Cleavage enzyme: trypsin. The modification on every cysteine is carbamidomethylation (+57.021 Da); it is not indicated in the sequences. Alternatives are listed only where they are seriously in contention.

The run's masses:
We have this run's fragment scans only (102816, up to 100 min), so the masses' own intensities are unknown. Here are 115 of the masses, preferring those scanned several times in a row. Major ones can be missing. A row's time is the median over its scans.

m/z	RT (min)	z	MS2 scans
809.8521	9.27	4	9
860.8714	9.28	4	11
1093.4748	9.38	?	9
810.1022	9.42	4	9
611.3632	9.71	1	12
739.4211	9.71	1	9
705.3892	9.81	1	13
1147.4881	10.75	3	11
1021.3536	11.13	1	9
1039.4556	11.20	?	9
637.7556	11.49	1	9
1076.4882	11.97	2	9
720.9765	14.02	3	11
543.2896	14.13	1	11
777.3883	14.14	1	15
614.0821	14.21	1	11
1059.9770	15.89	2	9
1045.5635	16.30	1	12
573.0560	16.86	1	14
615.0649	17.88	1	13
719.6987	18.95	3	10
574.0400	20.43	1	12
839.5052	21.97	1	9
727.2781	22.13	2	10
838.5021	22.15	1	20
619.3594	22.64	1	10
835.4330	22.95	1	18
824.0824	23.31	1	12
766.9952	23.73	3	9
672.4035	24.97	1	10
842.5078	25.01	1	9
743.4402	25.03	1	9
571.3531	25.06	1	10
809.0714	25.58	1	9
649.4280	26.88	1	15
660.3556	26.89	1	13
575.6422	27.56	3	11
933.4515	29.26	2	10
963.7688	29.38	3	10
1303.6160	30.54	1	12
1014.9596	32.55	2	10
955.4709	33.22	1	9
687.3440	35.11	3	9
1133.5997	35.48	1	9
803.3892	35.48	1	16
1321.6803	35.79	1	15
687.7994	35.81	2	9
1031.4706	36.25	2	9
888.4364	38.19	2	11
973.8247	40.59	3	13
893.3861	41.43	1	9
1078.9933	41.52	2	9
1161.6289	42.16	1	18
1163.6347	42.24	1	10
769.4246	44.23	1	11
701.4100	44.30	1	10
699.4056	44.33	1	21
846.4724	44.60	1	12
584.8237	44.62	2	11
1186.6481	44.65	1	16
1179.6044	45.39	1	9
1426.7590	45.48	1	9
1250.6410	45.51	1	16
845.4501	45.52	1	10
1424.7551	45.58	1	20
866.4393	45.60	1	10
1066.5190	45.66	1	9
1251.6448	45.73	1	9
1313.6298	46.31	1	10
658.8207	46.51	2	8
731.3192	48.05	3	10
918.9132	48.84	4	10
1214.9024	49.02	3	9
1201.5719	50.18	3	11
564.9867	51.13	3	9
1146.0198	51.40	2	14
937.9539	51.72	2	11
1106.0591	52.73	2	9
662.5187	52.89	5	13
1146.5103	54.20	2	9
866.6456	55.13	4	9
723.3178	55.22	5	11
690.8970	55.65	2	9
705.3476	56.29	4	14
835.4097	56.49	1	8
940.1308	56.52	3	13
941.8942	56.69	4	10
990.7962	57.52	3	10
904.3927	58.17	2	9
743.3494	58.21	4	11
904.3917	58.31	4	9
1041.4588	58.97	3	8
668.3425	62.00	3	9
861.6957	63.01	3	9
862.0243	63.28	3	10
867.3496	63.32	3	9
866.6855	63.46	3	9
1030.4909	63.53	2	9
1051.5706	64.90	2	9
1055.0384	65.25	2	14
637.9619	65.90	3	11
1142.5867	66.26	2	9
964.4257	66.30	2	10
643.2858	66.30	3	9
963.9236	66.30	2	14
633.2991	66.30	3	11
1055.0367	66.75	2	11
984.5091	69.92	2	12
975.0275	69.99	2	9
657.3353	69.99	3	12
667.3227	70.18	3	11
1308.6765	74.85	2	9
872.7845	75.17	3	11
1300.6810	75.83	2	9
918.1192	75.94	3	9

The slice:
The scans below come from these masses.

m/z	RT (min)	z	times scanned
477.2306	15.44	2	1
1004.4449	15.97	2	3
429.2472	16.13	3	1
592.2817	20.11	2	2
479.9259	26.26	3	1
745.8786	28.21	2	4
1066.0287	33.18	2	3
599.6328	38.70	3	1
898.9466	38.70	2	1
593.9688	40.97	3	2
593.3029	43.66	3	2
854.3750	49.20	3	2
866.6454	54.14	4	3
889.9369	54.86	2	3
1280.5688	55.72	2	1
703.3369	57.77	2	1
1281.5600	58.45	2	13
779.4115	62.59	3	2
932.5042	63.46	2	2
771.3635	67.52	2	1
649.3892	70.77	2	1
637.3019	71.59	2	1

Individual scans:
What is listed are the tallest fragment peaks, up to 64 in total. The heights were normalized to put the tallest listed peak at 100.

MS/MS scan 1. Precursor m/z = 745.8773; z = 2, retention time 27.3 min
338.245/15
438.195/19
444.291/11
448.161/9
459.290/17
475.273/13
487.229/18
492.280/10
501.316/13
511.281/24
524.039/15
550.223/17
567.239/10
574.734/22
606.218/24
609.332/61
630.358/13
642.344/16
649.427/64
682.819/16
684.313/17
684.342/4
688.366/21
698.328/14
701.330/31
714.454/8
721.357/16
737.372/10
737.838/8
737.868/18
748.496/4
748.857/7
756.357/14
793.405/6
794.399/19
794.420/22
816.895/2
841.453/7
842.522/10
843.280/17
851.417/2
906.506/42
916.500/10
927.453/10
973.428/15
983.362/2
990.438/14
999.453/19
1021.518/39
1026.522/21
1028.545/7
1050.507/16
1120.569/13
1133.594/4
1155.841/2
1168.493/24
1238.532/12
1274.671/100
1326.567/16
Assignments: 501.32 [y4], 567.24 [b6-H2O], 609.33 [y10++], 630.36 [y5], 688.37 [y12++], 698.33 [b7], 737.37 [parent-NH3++], 793.41 [y6], 906.51 [y7], 990.44 [b9], 1021.52 [y8], 1274.67 [y11]
Call: DTGPVDLYEPTKR
Confidence: almost certain, 99%
Not ruled out: none close

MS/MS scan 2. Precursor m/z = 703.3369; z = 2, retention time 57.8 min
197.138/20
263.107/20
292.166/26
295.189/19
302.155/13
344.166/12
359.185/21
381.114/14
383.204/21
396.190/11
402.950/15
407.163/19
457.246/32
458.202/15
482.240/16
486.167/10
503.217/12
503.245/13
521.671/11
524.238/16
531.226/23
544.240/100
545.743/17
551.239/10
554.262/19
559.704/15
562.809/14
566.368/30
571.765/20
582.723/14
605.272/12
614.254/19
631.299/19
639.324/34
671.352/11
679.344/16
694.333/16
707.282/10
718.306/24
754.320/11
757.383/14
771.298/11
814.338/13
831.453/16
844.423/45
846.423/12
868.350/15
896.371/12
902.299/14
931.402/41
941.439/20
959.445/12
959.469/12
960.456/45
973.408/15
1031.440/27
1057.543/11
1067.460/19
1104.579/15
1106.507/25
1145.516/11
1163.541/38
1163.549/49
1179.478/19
Assignments: 457.25 [y3], 544.24 [b5-H2O], 694.33 [parent-H2O++], 718.31 [b7-H2O], 757.38 [y6], 844.42 [y7], 931.40 [b9-H2O], 941.44 [y8-H2O], 959.45 [y8], 1106.51 [y9], 1145.52 [y10-H2O], 1163.54 [y10]
Call: ELGFDSSNVYKF
Confidence: almost certain, 99%
Not ruled out: none close

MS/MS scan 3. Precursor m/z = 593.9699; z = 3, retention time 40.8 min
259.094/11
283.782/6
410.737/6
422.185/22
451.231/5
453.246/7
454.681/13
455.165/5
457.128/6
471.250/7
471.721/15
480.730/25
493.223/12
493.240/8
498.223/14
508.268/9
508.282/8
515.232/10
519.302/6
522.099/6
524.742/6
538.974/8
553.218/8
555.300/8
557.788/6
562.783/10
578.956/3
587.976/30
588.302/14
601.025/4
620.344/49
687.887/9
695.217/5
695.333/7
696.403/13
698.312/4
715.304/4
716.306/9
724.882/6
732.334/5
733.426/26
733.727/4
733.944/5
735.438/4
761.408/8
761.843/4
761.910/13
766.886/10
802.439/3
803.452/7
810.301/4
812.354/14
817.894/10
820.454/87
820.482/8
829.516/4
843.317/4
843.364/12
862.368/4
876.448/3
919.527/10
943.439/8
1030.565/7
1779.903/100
Assignments: 259.09 [b2], 410.74 [y7++], 422.19 [b7-H2O++], 471.72 [b8-H2O++], 480.73 [b8++], 515.23 [b9-H2O++], 519.30 [y4], 587.98 [parent-H2O+++], 588.30 [parent-NH3+++], 620.34 [y5], 715.30 [b6-H2O], 716.31 [b6-NH3], 733.43 [y6], 761.41 [y13++], 761.91 [y13++ 13C], 802.44 [y7-H2O], 820.45 [y7], 843.36 [b7-H2O], 919.53 [y8], 1030.57 [y9-NH3], 1779.90 [parent]
Call: EEMTKNQVSLTCLVK
Confidence: highly likely, 90%
Not ruled out: none close

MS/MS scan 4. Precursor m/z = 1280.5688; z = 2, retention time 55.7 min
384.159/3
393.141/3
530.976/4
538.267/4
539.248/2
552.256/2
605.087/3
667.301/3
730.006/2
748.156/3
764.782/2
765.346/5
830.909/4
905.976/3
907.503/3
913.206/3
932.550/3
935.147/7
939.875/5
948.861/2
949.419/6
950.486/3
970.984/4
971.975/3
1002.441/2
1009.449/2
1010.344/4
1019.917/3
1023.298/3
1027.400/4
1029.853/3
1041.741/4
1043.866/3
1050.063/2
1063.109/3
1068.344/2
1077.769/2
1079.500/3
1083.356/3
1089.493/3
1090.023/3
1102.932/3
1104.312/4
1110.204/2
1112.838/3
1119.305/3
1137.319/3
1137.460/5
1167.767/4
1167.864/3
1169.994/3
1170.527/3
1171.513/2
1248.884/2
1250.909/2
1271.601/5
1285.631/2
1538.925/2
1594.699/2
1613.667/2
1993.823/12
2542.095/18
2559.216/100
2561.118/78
Assignments: 538.27 [y4], 552.26 [b5], 667.30 [y5], 949.42 [y8], 1169.99 [y20-NH3++], 1594.70 [y13]
Call: GFYPSDISVEWESNGQPENNYK
Confidence: about even, 60%
Not ruled out: anything else [about even, 40%]

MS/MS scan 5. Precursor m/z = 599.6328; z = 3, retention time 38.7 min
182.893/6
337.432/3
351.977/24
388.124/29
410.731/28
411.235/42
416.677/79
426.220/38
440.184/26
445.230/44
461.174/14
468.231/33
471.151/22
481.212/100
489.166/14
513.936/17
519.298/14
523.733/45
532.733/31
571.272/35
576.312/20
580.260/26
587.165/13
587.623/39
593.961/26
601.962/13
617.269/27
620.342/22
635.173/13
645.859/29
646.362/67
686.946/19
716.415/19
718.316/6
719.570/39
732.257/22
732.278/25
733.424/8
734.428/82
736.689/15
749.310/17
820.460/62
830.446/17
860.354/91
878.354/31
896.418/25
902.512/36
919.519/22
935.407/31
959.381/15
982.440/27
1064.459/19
Against scan 3, this peptide measures about 16.99 Da heavier. The peaks in common include scan 3's y4, y5, y6, y7, y7++ and y8.
Assignments: 388.12 [b3-H2O], 410.73 [y7++], 489.17 [b4-H2O], 519.30 [y4], 523.73 [b9-H2O++], 532.73 [b9++], 571.27 [b5-CH4SO], 580.26 [b10-H2O++], 593.96 [parent-NH3+++], 617.27 [b5-H2O], 620.34 [y5], 645.86 [y11++], 716.42 [y6-NH3], 732.28 [b6-NH3], 733.42 [y6], 749.31 [b6], 820.46 [y7], 860.35 [b7-H2O], 878.35 [b7], 902.51 [y8-NH3], 919.52 [y8], 1064.46 [b9]
Call: EEM(+15.99)TKNQ(+0.98)VSLTCLVK
Confidence: about even, 60%
Not ruled out: EEM(+15.99)TKN(+0.98)QVSLTCLVK [less likely, 35%]

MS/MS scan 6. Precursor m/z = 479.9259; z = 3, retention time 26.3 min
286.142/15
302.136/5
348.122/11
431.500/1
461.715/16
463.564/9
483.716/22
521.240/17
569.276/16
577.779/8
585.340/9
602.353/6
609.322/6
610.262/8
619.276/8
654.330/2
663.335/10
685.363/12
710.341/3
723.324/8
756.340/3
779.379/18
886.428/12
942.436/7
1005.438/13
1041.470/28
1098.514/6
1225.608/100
Assignments: 483.72 [y8-H2O++], 521.24 [y9++], 569.28 [y10-NH3++], 577.78 [y10++], 619.28 [y5], 654.33 [y12-NH3++], 756.34 [y6], 1041.47 [y9], 1225.61 [y11]
Call: LVAIGDIHGDYHK
Confidence: highly likely, 90%
Not ruled out: none close

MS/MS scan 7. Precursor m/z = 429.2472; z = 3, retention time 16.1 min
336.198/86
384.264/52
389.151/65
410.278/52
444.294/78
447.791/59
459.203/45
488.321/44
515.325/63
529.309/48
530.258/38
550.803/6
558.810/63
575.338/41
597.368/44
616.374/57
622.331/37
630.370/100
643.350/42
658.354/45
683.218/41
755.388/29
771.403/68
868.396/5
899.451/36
Assignments: 384.26 [b4], 444.29 [y4], 515.33 [y5], 771.40 [b8], 899.45 [b10]
Call: KAAISGENAGLVR
Confidence: more likely than not, 65%
Not ruled out: anything else [less likely, 35%]

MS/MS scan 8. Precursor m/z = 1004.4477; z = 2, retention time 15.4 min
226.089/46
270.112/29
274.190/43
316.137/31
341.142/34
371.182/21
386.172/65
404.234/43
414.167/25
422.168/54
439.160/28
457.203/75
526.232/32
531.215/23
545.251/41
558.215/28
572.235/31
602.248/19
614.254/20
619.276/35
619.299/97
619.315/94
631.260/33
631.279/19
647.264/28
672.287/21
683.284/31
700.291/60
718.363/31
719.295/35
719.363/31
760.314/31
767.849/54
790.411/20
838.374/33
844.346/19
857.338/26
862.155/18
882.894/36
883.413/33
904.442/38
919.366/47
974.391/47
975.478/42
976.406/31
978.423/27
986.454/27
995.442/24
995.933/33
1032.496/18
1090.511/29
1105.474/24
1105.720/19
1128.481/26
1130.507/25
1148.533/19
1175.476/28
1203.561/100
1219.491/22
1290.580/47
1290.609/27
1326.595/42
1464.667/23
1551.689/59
Assignments: 274.19 [y2], 386.17 [b4], 457.20 [b5], 526.23 [b6-H2O], 619.30 [y5], 631.26 [b7], 700.29 [b8-H2O], 718.36 [y6], 767.85 [y17-NH3++], 838.37 [y19-H2O++], 844.35 [b10-H2O], 882.89 [y20++], 904.44 [y8], 919.37 [b11], 975.48 [y9], 976.41 [b12], 995.44 [parent-H2O++], 995.93 [parent-NH3++], 1032.50 [y10], 1203.56 [y13], 1219.49 [b15], 1290.58 [y14], 1464.67 [y16], 1551.69 [y17]
Call: DQAAASSSSGGGGADAVSEEVR
Confidence: almost certain, 99%
Not ruled out: none close

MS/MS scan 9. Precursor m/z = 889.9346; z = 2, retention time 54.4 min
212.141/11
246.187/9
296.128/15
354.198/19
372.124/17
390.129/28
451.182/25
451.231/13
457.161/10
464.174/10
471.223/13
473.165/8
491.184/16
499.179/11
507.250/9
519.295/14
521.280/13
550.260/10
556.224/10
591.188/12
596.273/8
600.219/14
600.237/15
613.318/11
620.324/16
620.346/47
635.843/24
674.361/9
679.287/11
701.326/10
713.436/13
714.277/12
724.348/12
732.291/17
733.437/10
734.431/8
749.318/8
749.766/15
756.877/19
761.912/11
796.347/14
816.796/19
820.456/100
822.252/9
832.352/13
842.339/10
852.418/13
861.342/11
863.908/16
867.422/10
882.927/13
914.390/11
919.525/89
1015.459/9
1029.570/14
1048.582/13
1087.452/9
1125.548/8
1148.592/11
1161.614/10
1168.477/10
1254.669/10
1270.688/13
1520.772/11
Assignments: no ion series assigned
Call: unidentified

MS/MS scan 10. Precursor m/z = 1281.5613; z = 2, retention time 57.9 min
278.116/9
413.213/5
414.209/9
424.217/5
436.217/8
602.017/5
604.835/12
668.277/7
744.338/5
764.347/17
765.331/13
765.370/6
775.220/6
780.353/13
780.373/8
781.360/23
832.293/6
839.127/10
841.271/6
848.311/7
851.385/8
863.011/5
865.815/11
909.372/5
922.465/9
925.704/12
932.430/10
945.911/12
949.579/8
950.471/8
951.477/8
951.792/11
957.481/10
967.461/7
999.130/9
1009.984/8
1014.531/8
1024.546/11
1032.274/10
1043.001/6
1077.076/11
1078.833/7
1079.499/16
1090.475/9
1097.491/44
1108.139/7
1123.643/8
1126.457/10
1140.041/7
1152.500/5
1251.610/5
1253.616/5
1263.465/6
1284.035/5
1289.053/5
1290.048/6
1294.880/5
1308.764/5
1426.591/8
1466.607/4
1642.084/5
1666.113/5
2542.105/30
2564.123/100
Assignments: 424.22 [y3], 668.28 [y5], 765.33 [y6], 780.35 [b7], 781.36 [b7 13C], 1097.49 [y19++], 1466.61 [y12]
Call: GFYPSDISVEWESNGQPEN(+0.98)NYK picked at isotope +1
Confidence: about even, 55%
Not ruled out: anything else [about even, 45%]

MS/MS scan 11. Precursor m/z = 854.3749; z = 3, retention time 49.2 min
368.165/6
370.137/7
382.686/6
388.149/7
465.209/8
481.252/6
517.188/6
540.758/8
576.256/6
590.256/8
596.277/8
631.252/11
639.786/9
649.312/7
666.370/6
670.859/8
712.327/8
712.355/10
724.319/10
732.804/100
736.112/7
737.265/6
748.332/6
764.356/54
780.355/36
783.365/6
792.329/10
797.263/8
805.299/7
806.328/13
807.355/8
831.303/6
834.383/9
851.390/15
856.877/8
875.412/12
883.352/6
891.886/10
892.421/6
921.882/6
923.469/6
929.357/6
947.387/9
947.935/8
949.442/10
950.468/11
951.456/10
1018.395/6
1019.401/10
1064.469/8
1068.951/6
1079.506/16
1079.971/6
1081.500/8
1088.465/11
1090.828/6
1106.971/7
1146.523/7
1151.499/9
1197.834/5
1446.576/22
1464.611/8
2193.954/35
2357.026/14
Assignments: 368.17 [b3], 382.69 [y6++], 388.15 [int SN(+0.98)GQ], 465.21 [b4], 576.26 [y10++], 764.36 [y6], 780.36 [b7], 892.42 [y7], 947.94 [y16++], 949.44 [y8], 1064.47 [y9], 1088.47 [y19-H2O++], 1151.50 [y10], 2193.95 [y19], 2357.03 [y20]
Call: GFYPSDISVEWESN(+0.98)GQPENNYK
Confidence: highly likely, 90%
Not ruled out: none close

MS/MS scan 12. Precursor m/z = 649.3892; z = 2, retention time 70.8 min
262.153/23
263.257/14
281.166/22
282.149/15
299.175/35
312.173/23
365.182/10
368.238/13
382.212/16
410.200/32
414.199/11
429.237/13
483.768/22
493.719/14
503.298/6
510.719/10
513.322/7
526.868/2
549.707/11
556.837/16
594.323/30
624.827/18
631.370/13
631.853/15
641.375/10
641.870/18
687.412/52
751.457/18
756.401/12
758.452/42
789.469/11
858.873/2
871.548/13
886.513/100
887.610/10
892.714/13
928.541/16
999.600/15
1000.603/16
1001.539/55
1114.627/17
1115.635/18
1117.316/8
Assignments: 262.15 [y2], 281.17 [b3-H2O], 282.15 [b3-NH3], 299.18 [b3], 410.20 [b5-NH3], 503.30 [y4], 556.84 [y11++], 594.32 [b7-NH3], 687.41 [y6], 758.45 [y7], 871.55 [y8], 928.54 [y9], 999.60 [y10], 1000.60 [y10 13C]
Call: QGLAGLAALLQSR
Confidence: almost certain, 99%
Not ruled out: none close

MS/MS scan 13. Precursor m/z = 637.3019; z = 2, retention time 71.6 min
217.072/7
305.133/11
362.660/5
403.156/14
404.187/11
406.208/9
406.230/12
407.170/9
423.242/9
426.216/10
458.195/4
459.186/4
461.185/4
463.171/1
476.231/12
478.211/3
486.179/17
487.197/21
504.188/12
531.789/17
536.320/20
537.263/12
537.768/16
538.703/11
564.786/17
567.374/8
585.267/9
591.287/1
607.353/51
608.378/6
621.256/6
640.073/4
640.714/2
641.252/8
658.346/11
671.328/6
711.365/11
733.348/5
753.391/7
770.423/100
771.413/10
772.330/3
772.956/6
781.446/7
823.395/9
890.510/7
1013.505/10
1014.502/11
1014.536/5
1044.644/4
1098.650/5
Assignments: 406.21 [y3-NH3], 407.17 [int GWY], 423.24 [y3], 478.21 [int GWYA], 486.18 [b4-H2O], 504.19 [b4], 536.32 [y4], 607.35 [y5], 753.39 [y6-NH3], 770.42 [y6], 1013.51 [y8], 1014.50 [y8 13C]
Call: EMGWYALFTR
Confidence: almost certain, 99%
Not ruled out: none close

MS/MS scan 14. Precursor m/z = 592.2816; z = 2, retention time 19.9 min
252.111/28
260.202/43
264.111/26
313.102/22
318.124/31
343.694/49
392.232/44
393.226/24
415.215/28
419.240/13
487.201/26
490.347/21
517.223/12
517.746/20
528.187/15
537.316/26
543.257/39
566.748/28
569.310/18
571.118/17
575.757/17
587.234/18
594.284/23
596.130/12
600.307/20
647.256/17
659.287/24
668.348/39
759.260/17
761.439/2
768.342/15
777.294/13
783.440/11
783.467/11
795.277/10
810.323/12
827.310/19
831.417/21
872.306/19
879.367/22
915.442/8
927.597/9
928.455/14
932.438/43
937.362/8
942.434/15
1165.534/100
Assignments: 252.11 [b2], 260.20 [y2], 537.32 [y4], 647.26 [b5], 668.35 [y5], 810.32 [b6], 831.42 [y6], 915.44 [y7-NH3], 932.44 [y7]
Call: NHTYMYNLK
Confidence: almost certain, 99%
Not ruled out: none close

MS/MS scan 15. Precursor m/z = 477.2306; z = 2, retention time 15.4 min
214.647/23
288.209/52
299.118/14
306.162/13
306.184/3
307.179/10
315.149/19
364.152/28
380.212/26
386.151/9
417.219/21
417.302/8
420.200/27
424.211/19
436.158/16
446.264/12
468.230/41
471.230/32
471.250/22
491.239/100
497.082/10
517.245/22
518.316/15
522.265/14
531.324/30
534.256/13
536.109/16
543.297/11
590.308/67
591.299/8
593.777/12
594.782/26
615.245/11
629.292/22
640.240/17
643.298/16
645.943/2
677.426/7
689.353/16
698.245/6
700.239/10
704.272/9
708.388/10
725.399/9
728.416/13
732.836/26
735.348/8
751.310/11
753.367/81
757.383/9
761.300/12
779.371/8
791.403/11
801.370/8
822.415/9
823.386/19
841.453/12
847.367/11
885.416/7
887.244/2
Assignments: 306.16 [y2], 364.15 [b3], 420.20 [y3], 468.23 [parent-H2O++], 491.24 [y4], 534.26 [b5], 590.31 [y5], 753.37 [y6]
Call: EAYVANMR
Confidence: almost certain, 98%
Not ruled out: none close

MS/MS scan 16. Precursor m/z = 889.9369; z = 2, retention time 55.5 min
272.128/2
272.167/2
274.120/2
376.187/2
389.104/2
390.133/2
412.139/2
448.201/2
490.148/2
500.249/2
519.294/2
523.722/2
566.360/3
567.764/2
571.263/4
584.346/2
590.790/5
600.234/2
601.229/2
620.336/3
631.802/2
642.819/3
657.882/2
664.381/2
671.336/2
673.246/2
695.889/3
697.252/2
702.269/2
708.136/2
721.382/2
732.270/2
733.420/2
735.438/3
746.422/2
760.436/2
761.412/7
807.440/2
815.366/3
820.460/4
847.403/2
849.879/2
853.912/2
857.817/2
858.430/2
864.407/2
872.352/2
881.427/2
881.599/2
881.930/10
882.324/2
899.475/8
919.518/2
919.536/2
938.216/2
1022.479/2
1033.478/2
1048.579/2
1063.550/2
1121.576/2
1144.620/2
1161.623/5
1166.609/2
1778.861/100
Assignments: no ion series assigned
Call: no confident match

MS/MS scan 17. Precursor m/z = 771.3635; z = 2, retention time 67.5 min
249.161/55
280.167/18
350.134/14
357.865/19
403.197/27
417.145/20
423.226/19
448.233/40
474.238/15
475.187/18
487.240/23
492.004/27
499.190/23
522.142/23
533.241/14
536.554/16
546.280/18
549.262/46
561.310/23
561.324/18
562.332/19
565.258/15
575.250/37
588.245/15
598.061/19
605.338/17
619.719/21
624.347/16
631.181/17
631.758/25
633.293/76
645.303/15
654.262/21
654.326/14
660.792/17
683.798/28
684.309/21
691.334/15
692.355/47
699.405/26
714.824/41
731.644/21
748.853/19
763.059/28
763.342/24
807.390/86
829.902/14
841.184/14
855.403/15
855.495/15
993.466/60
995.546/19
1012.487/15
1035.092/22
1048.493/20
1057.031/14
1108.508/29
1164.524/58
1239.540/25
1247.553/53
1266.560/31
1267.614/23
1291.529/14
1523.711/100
Assignments: 249.16 [a2], 448.23 [y3], 549.26 [b5], 561.32 [y4], 633.29 [y10++], 692.36 [y5], 714.82 [y11++], 807.39 [y6], 993.47 [y7], 1164.52 [y9], 1247.55 [y10-H2O]
Call: LYTGNWDMLCLR
Confidence: almost certain, 99%
Not ruled out: none close

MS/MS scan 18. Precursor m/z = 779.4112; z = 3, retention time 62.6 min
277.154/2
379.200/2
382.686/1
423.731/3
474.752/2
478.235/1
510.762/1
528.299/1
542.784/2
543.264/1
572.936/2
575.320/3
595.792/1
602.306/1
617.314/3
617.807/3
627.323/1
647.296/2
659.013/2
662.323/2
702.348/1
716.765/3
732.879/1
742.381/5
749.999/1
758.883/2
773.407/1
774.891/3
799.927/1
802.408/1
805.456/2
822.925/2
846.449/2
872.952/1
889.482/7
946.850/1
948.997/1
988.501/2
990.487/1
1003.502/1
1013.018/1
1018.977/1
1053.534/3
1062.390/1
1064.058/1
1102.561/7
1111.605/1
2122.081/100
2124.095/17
Assignments: 379.20 [y3], 510.76 [y9++], 575.32 [y5], 662.32 [int PEINAH], 758.88 [b14-H2O++], 773.41 [parent-H2O+++], 889.48 [y8], 1003.50 [y9-NH3], 1013.02 [y18++], 2122.08 [y19]
Call: ITPEINAHLAQQMSNLPVMTK
Confidence: highly likely, 90%
Not ruled out: none close

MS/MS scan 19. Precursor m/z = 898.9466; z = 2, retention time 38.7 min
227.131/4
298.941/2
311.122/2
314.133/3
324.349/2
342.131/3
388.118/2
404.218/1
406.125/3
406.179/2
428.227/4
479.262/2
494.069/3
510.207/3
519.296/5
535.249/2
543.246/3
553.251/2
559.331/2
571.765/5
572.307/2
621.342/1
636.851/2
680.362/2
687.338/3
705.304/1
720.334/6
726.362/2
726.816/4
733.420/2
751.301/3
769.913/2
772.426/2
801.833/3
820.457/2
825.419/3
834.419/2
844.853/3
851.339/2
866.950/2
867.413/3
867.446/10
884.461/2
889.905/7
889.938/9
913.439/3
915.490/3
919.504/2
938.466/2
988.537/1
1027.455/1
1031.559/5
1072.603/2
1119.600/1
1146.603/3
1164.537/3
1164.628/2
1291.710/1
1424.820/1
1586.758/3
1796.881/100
Assignments: 342.13 [b3-CH4SO], 388.12 [b3-H2O], 406.13 [b3], 519.30 [y4], 636.85 [y11-H2O++], 733.42 [y6], 769.91 [y13++], 820.46 [y7], 825.42 [y14-H2O++], 834.42 [y14++], 889.94 [parent-H2O++], 1796.88 [parent]
Call: EEM(+15.99)TKN(+0.98)QVSLTCLVK
Confidence: about even, 40%
Not ruled out: EEM(+15.99)TKNQ(+0.98)VSLTCLVK [less likely, 20%]; anything else [about even, 40%]

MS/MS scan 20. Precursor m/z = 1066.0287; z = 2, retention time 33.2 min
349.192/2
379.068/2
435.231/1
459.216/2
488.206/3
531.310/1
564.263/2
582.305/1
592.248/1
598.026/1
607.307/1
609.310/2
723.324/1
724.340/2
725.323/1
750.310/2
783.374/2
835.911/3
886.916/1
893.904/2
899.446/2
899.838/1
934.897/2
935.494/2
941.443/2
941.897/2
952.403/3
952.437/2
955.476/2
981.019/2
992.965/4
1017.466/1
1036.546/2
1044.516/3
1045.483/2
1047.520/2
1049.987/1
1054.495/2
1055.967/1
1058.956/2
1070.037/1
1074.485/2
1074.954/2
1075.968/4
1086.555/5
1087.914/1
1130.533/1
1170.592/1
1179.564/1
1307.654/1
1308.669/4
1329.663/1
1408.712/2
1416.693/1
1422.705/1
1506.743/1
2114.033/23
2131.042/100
Assignments: 607.31 [y5], 609.31 [b6], 899.45 [y17++], 935.49 [y8], 992.97 [b19++], 1036.55 [y9], 1307.65 [y12], 1408.71 [y13], 1506.74 [b15-H2O], 2131.04 [parent]
Call: VFSGAFNTPSSTTAREPYAK
Confidence: highly likely, 90%
Not ruled out: none close

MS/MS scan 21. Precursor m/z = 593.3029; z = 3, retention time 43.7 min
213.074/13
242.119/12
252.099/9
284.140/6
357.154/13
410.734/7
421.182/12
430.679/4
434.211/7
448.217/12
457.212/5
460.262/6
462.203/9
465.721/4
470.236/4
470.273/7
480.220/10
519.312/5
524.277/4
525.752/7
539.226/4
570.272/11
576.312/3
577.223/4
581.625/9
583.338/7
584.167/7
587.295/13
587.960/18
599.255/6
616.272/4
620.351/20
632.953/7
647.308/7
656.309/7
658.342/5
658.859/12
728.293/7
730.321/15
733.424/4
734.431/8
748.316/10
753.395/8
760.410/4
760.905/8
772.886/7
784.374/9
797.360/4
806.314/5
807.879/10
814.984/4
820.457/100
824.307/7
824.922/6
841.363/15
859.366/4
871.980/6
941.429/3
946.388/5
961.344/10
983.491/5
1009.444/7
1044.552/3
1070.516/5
Assignments: 357.15 [b6-H2O++], 410.73 [y7++], 421.18 [b7-H2O++], 460.26 [y8++], 462.20 [int SLTC], 470.27 [int KNQV], 587.30 [parent-H2O+++], 599.26 [b5-H2O], 620.35 [y5], 733.42 [y6], 760.41 [y13++], 807.88 [b14-NH3++], 820.46 [y7], 824.92 [y14++], 841.36 [b7-H2O], 859.37 [b7]
Call: EEM(+15.99)T(-18.01)KNQVSLTCLVK
Confidence: less likely, 30%
Not ruled out: EE(-18.01)M(+15.99)TKNQVSLTCLVK [less likely, 5%]; anything else [more likely than not, 65%]

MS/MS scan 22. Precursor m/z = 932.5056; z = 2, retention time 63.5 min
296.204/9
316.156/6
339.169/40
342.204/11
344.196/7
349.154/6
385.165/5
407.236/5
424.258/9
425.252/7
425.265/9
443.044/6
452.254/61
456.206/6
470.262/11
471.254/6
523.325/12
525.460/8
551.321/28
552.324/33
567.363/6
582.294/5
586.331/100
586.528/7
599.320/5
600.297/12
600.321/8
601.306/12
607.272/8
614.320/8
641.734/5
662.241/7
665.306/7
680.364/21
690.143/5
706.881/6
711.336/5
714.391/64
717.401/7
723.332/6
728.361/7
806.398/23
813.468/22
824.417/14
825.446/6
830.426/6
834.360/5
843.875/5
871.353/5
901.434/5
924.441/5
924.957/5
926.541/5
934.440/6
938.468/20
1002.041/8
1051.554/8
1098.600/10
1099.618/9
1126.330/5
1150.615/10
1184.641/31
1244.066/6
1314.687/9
Assignments: 586.33 [y5], 714.39 [y7], 806.40 [b9-H2O], 813.47 [y8], 824.42 [b9], 1051.55 [b12], 1150.62 [b13]
Call: QPSQVGAGVGVAVAGTPRGR
Confidence: about even, 45%
Not ruled out: anything else [about even, 55%]

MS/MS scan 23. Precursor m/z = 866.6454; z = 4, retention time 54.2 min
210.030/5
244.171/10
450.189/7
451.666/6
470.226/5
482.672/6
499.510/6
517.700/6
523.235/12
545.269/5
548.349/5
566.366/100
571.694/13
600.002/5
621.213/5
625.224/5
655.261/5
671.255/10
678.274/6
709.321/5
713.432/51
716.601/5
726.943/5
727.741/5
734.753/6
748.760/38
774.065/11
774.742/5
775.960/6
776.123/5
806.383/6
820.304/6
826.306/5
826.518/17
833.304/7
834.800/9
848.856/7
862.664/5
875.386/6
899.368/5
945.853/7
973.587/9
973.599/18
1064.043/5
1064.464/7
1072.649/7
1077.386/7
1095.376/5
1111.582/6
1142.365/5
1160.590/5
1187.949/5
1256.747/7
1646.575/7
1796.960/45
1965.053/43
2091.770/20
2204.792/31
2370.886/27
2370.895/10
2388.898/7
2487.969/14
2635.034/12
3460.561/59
Assignments: no ion series assigned
Call: no reliable match

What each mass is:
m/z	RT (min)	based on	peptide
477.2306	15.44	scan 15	EAYVANMR
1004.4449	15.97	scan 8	DQAAASSSSGGGGADAVSEEVR
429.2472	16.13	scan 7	KAAISGENAGLVR (uncertain)
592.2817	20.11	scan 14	NHTYMYNLK
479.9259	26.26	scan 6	LVAIGDIHGDYHK
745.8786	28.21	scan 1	DTGPVDLYEPTKR
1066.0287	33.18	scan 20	VFSGAFNTPSSTTAREPYAK
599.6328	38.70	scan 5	EEM(+15.99)TKNQ(+0.98)VSLTCLVK (site uncertain)
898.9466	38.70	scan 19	EEM(+15.99)TKN(+0.98)QVSLTCLVK (only a guess)
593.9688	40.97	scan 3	EEMTKNQVSLTCLVK
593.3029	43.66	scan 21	EEM(+15.99)T(-18.01)KNQVSLTCLVK (only a guess)
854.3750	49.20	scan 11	GFYPSDISVEWESN(+0.98)GQPENNYK
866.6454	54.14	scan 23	no label
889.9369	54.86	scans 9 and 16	no label
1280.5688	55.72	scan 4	GFYPSDISVEWESNGQPENNYK (uncertain)
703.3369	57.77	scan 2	ELGFDSSNVYKF
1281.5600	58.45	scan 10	GFYPSDISVEWESNGQPEN(+0.98)NYK picked at isotope +1 (uncertain)
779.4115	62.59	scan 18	ITPEINAHLAQQMSNLPVMTK
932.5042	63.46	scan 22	QPSQVGAGVGVAVAGTPRGR (only a guess)
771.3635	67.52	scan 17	LYTGNWDMLCLR
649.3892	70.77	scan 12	QGLAGLAALLQSR
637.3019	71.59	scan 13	EMGWYALFTR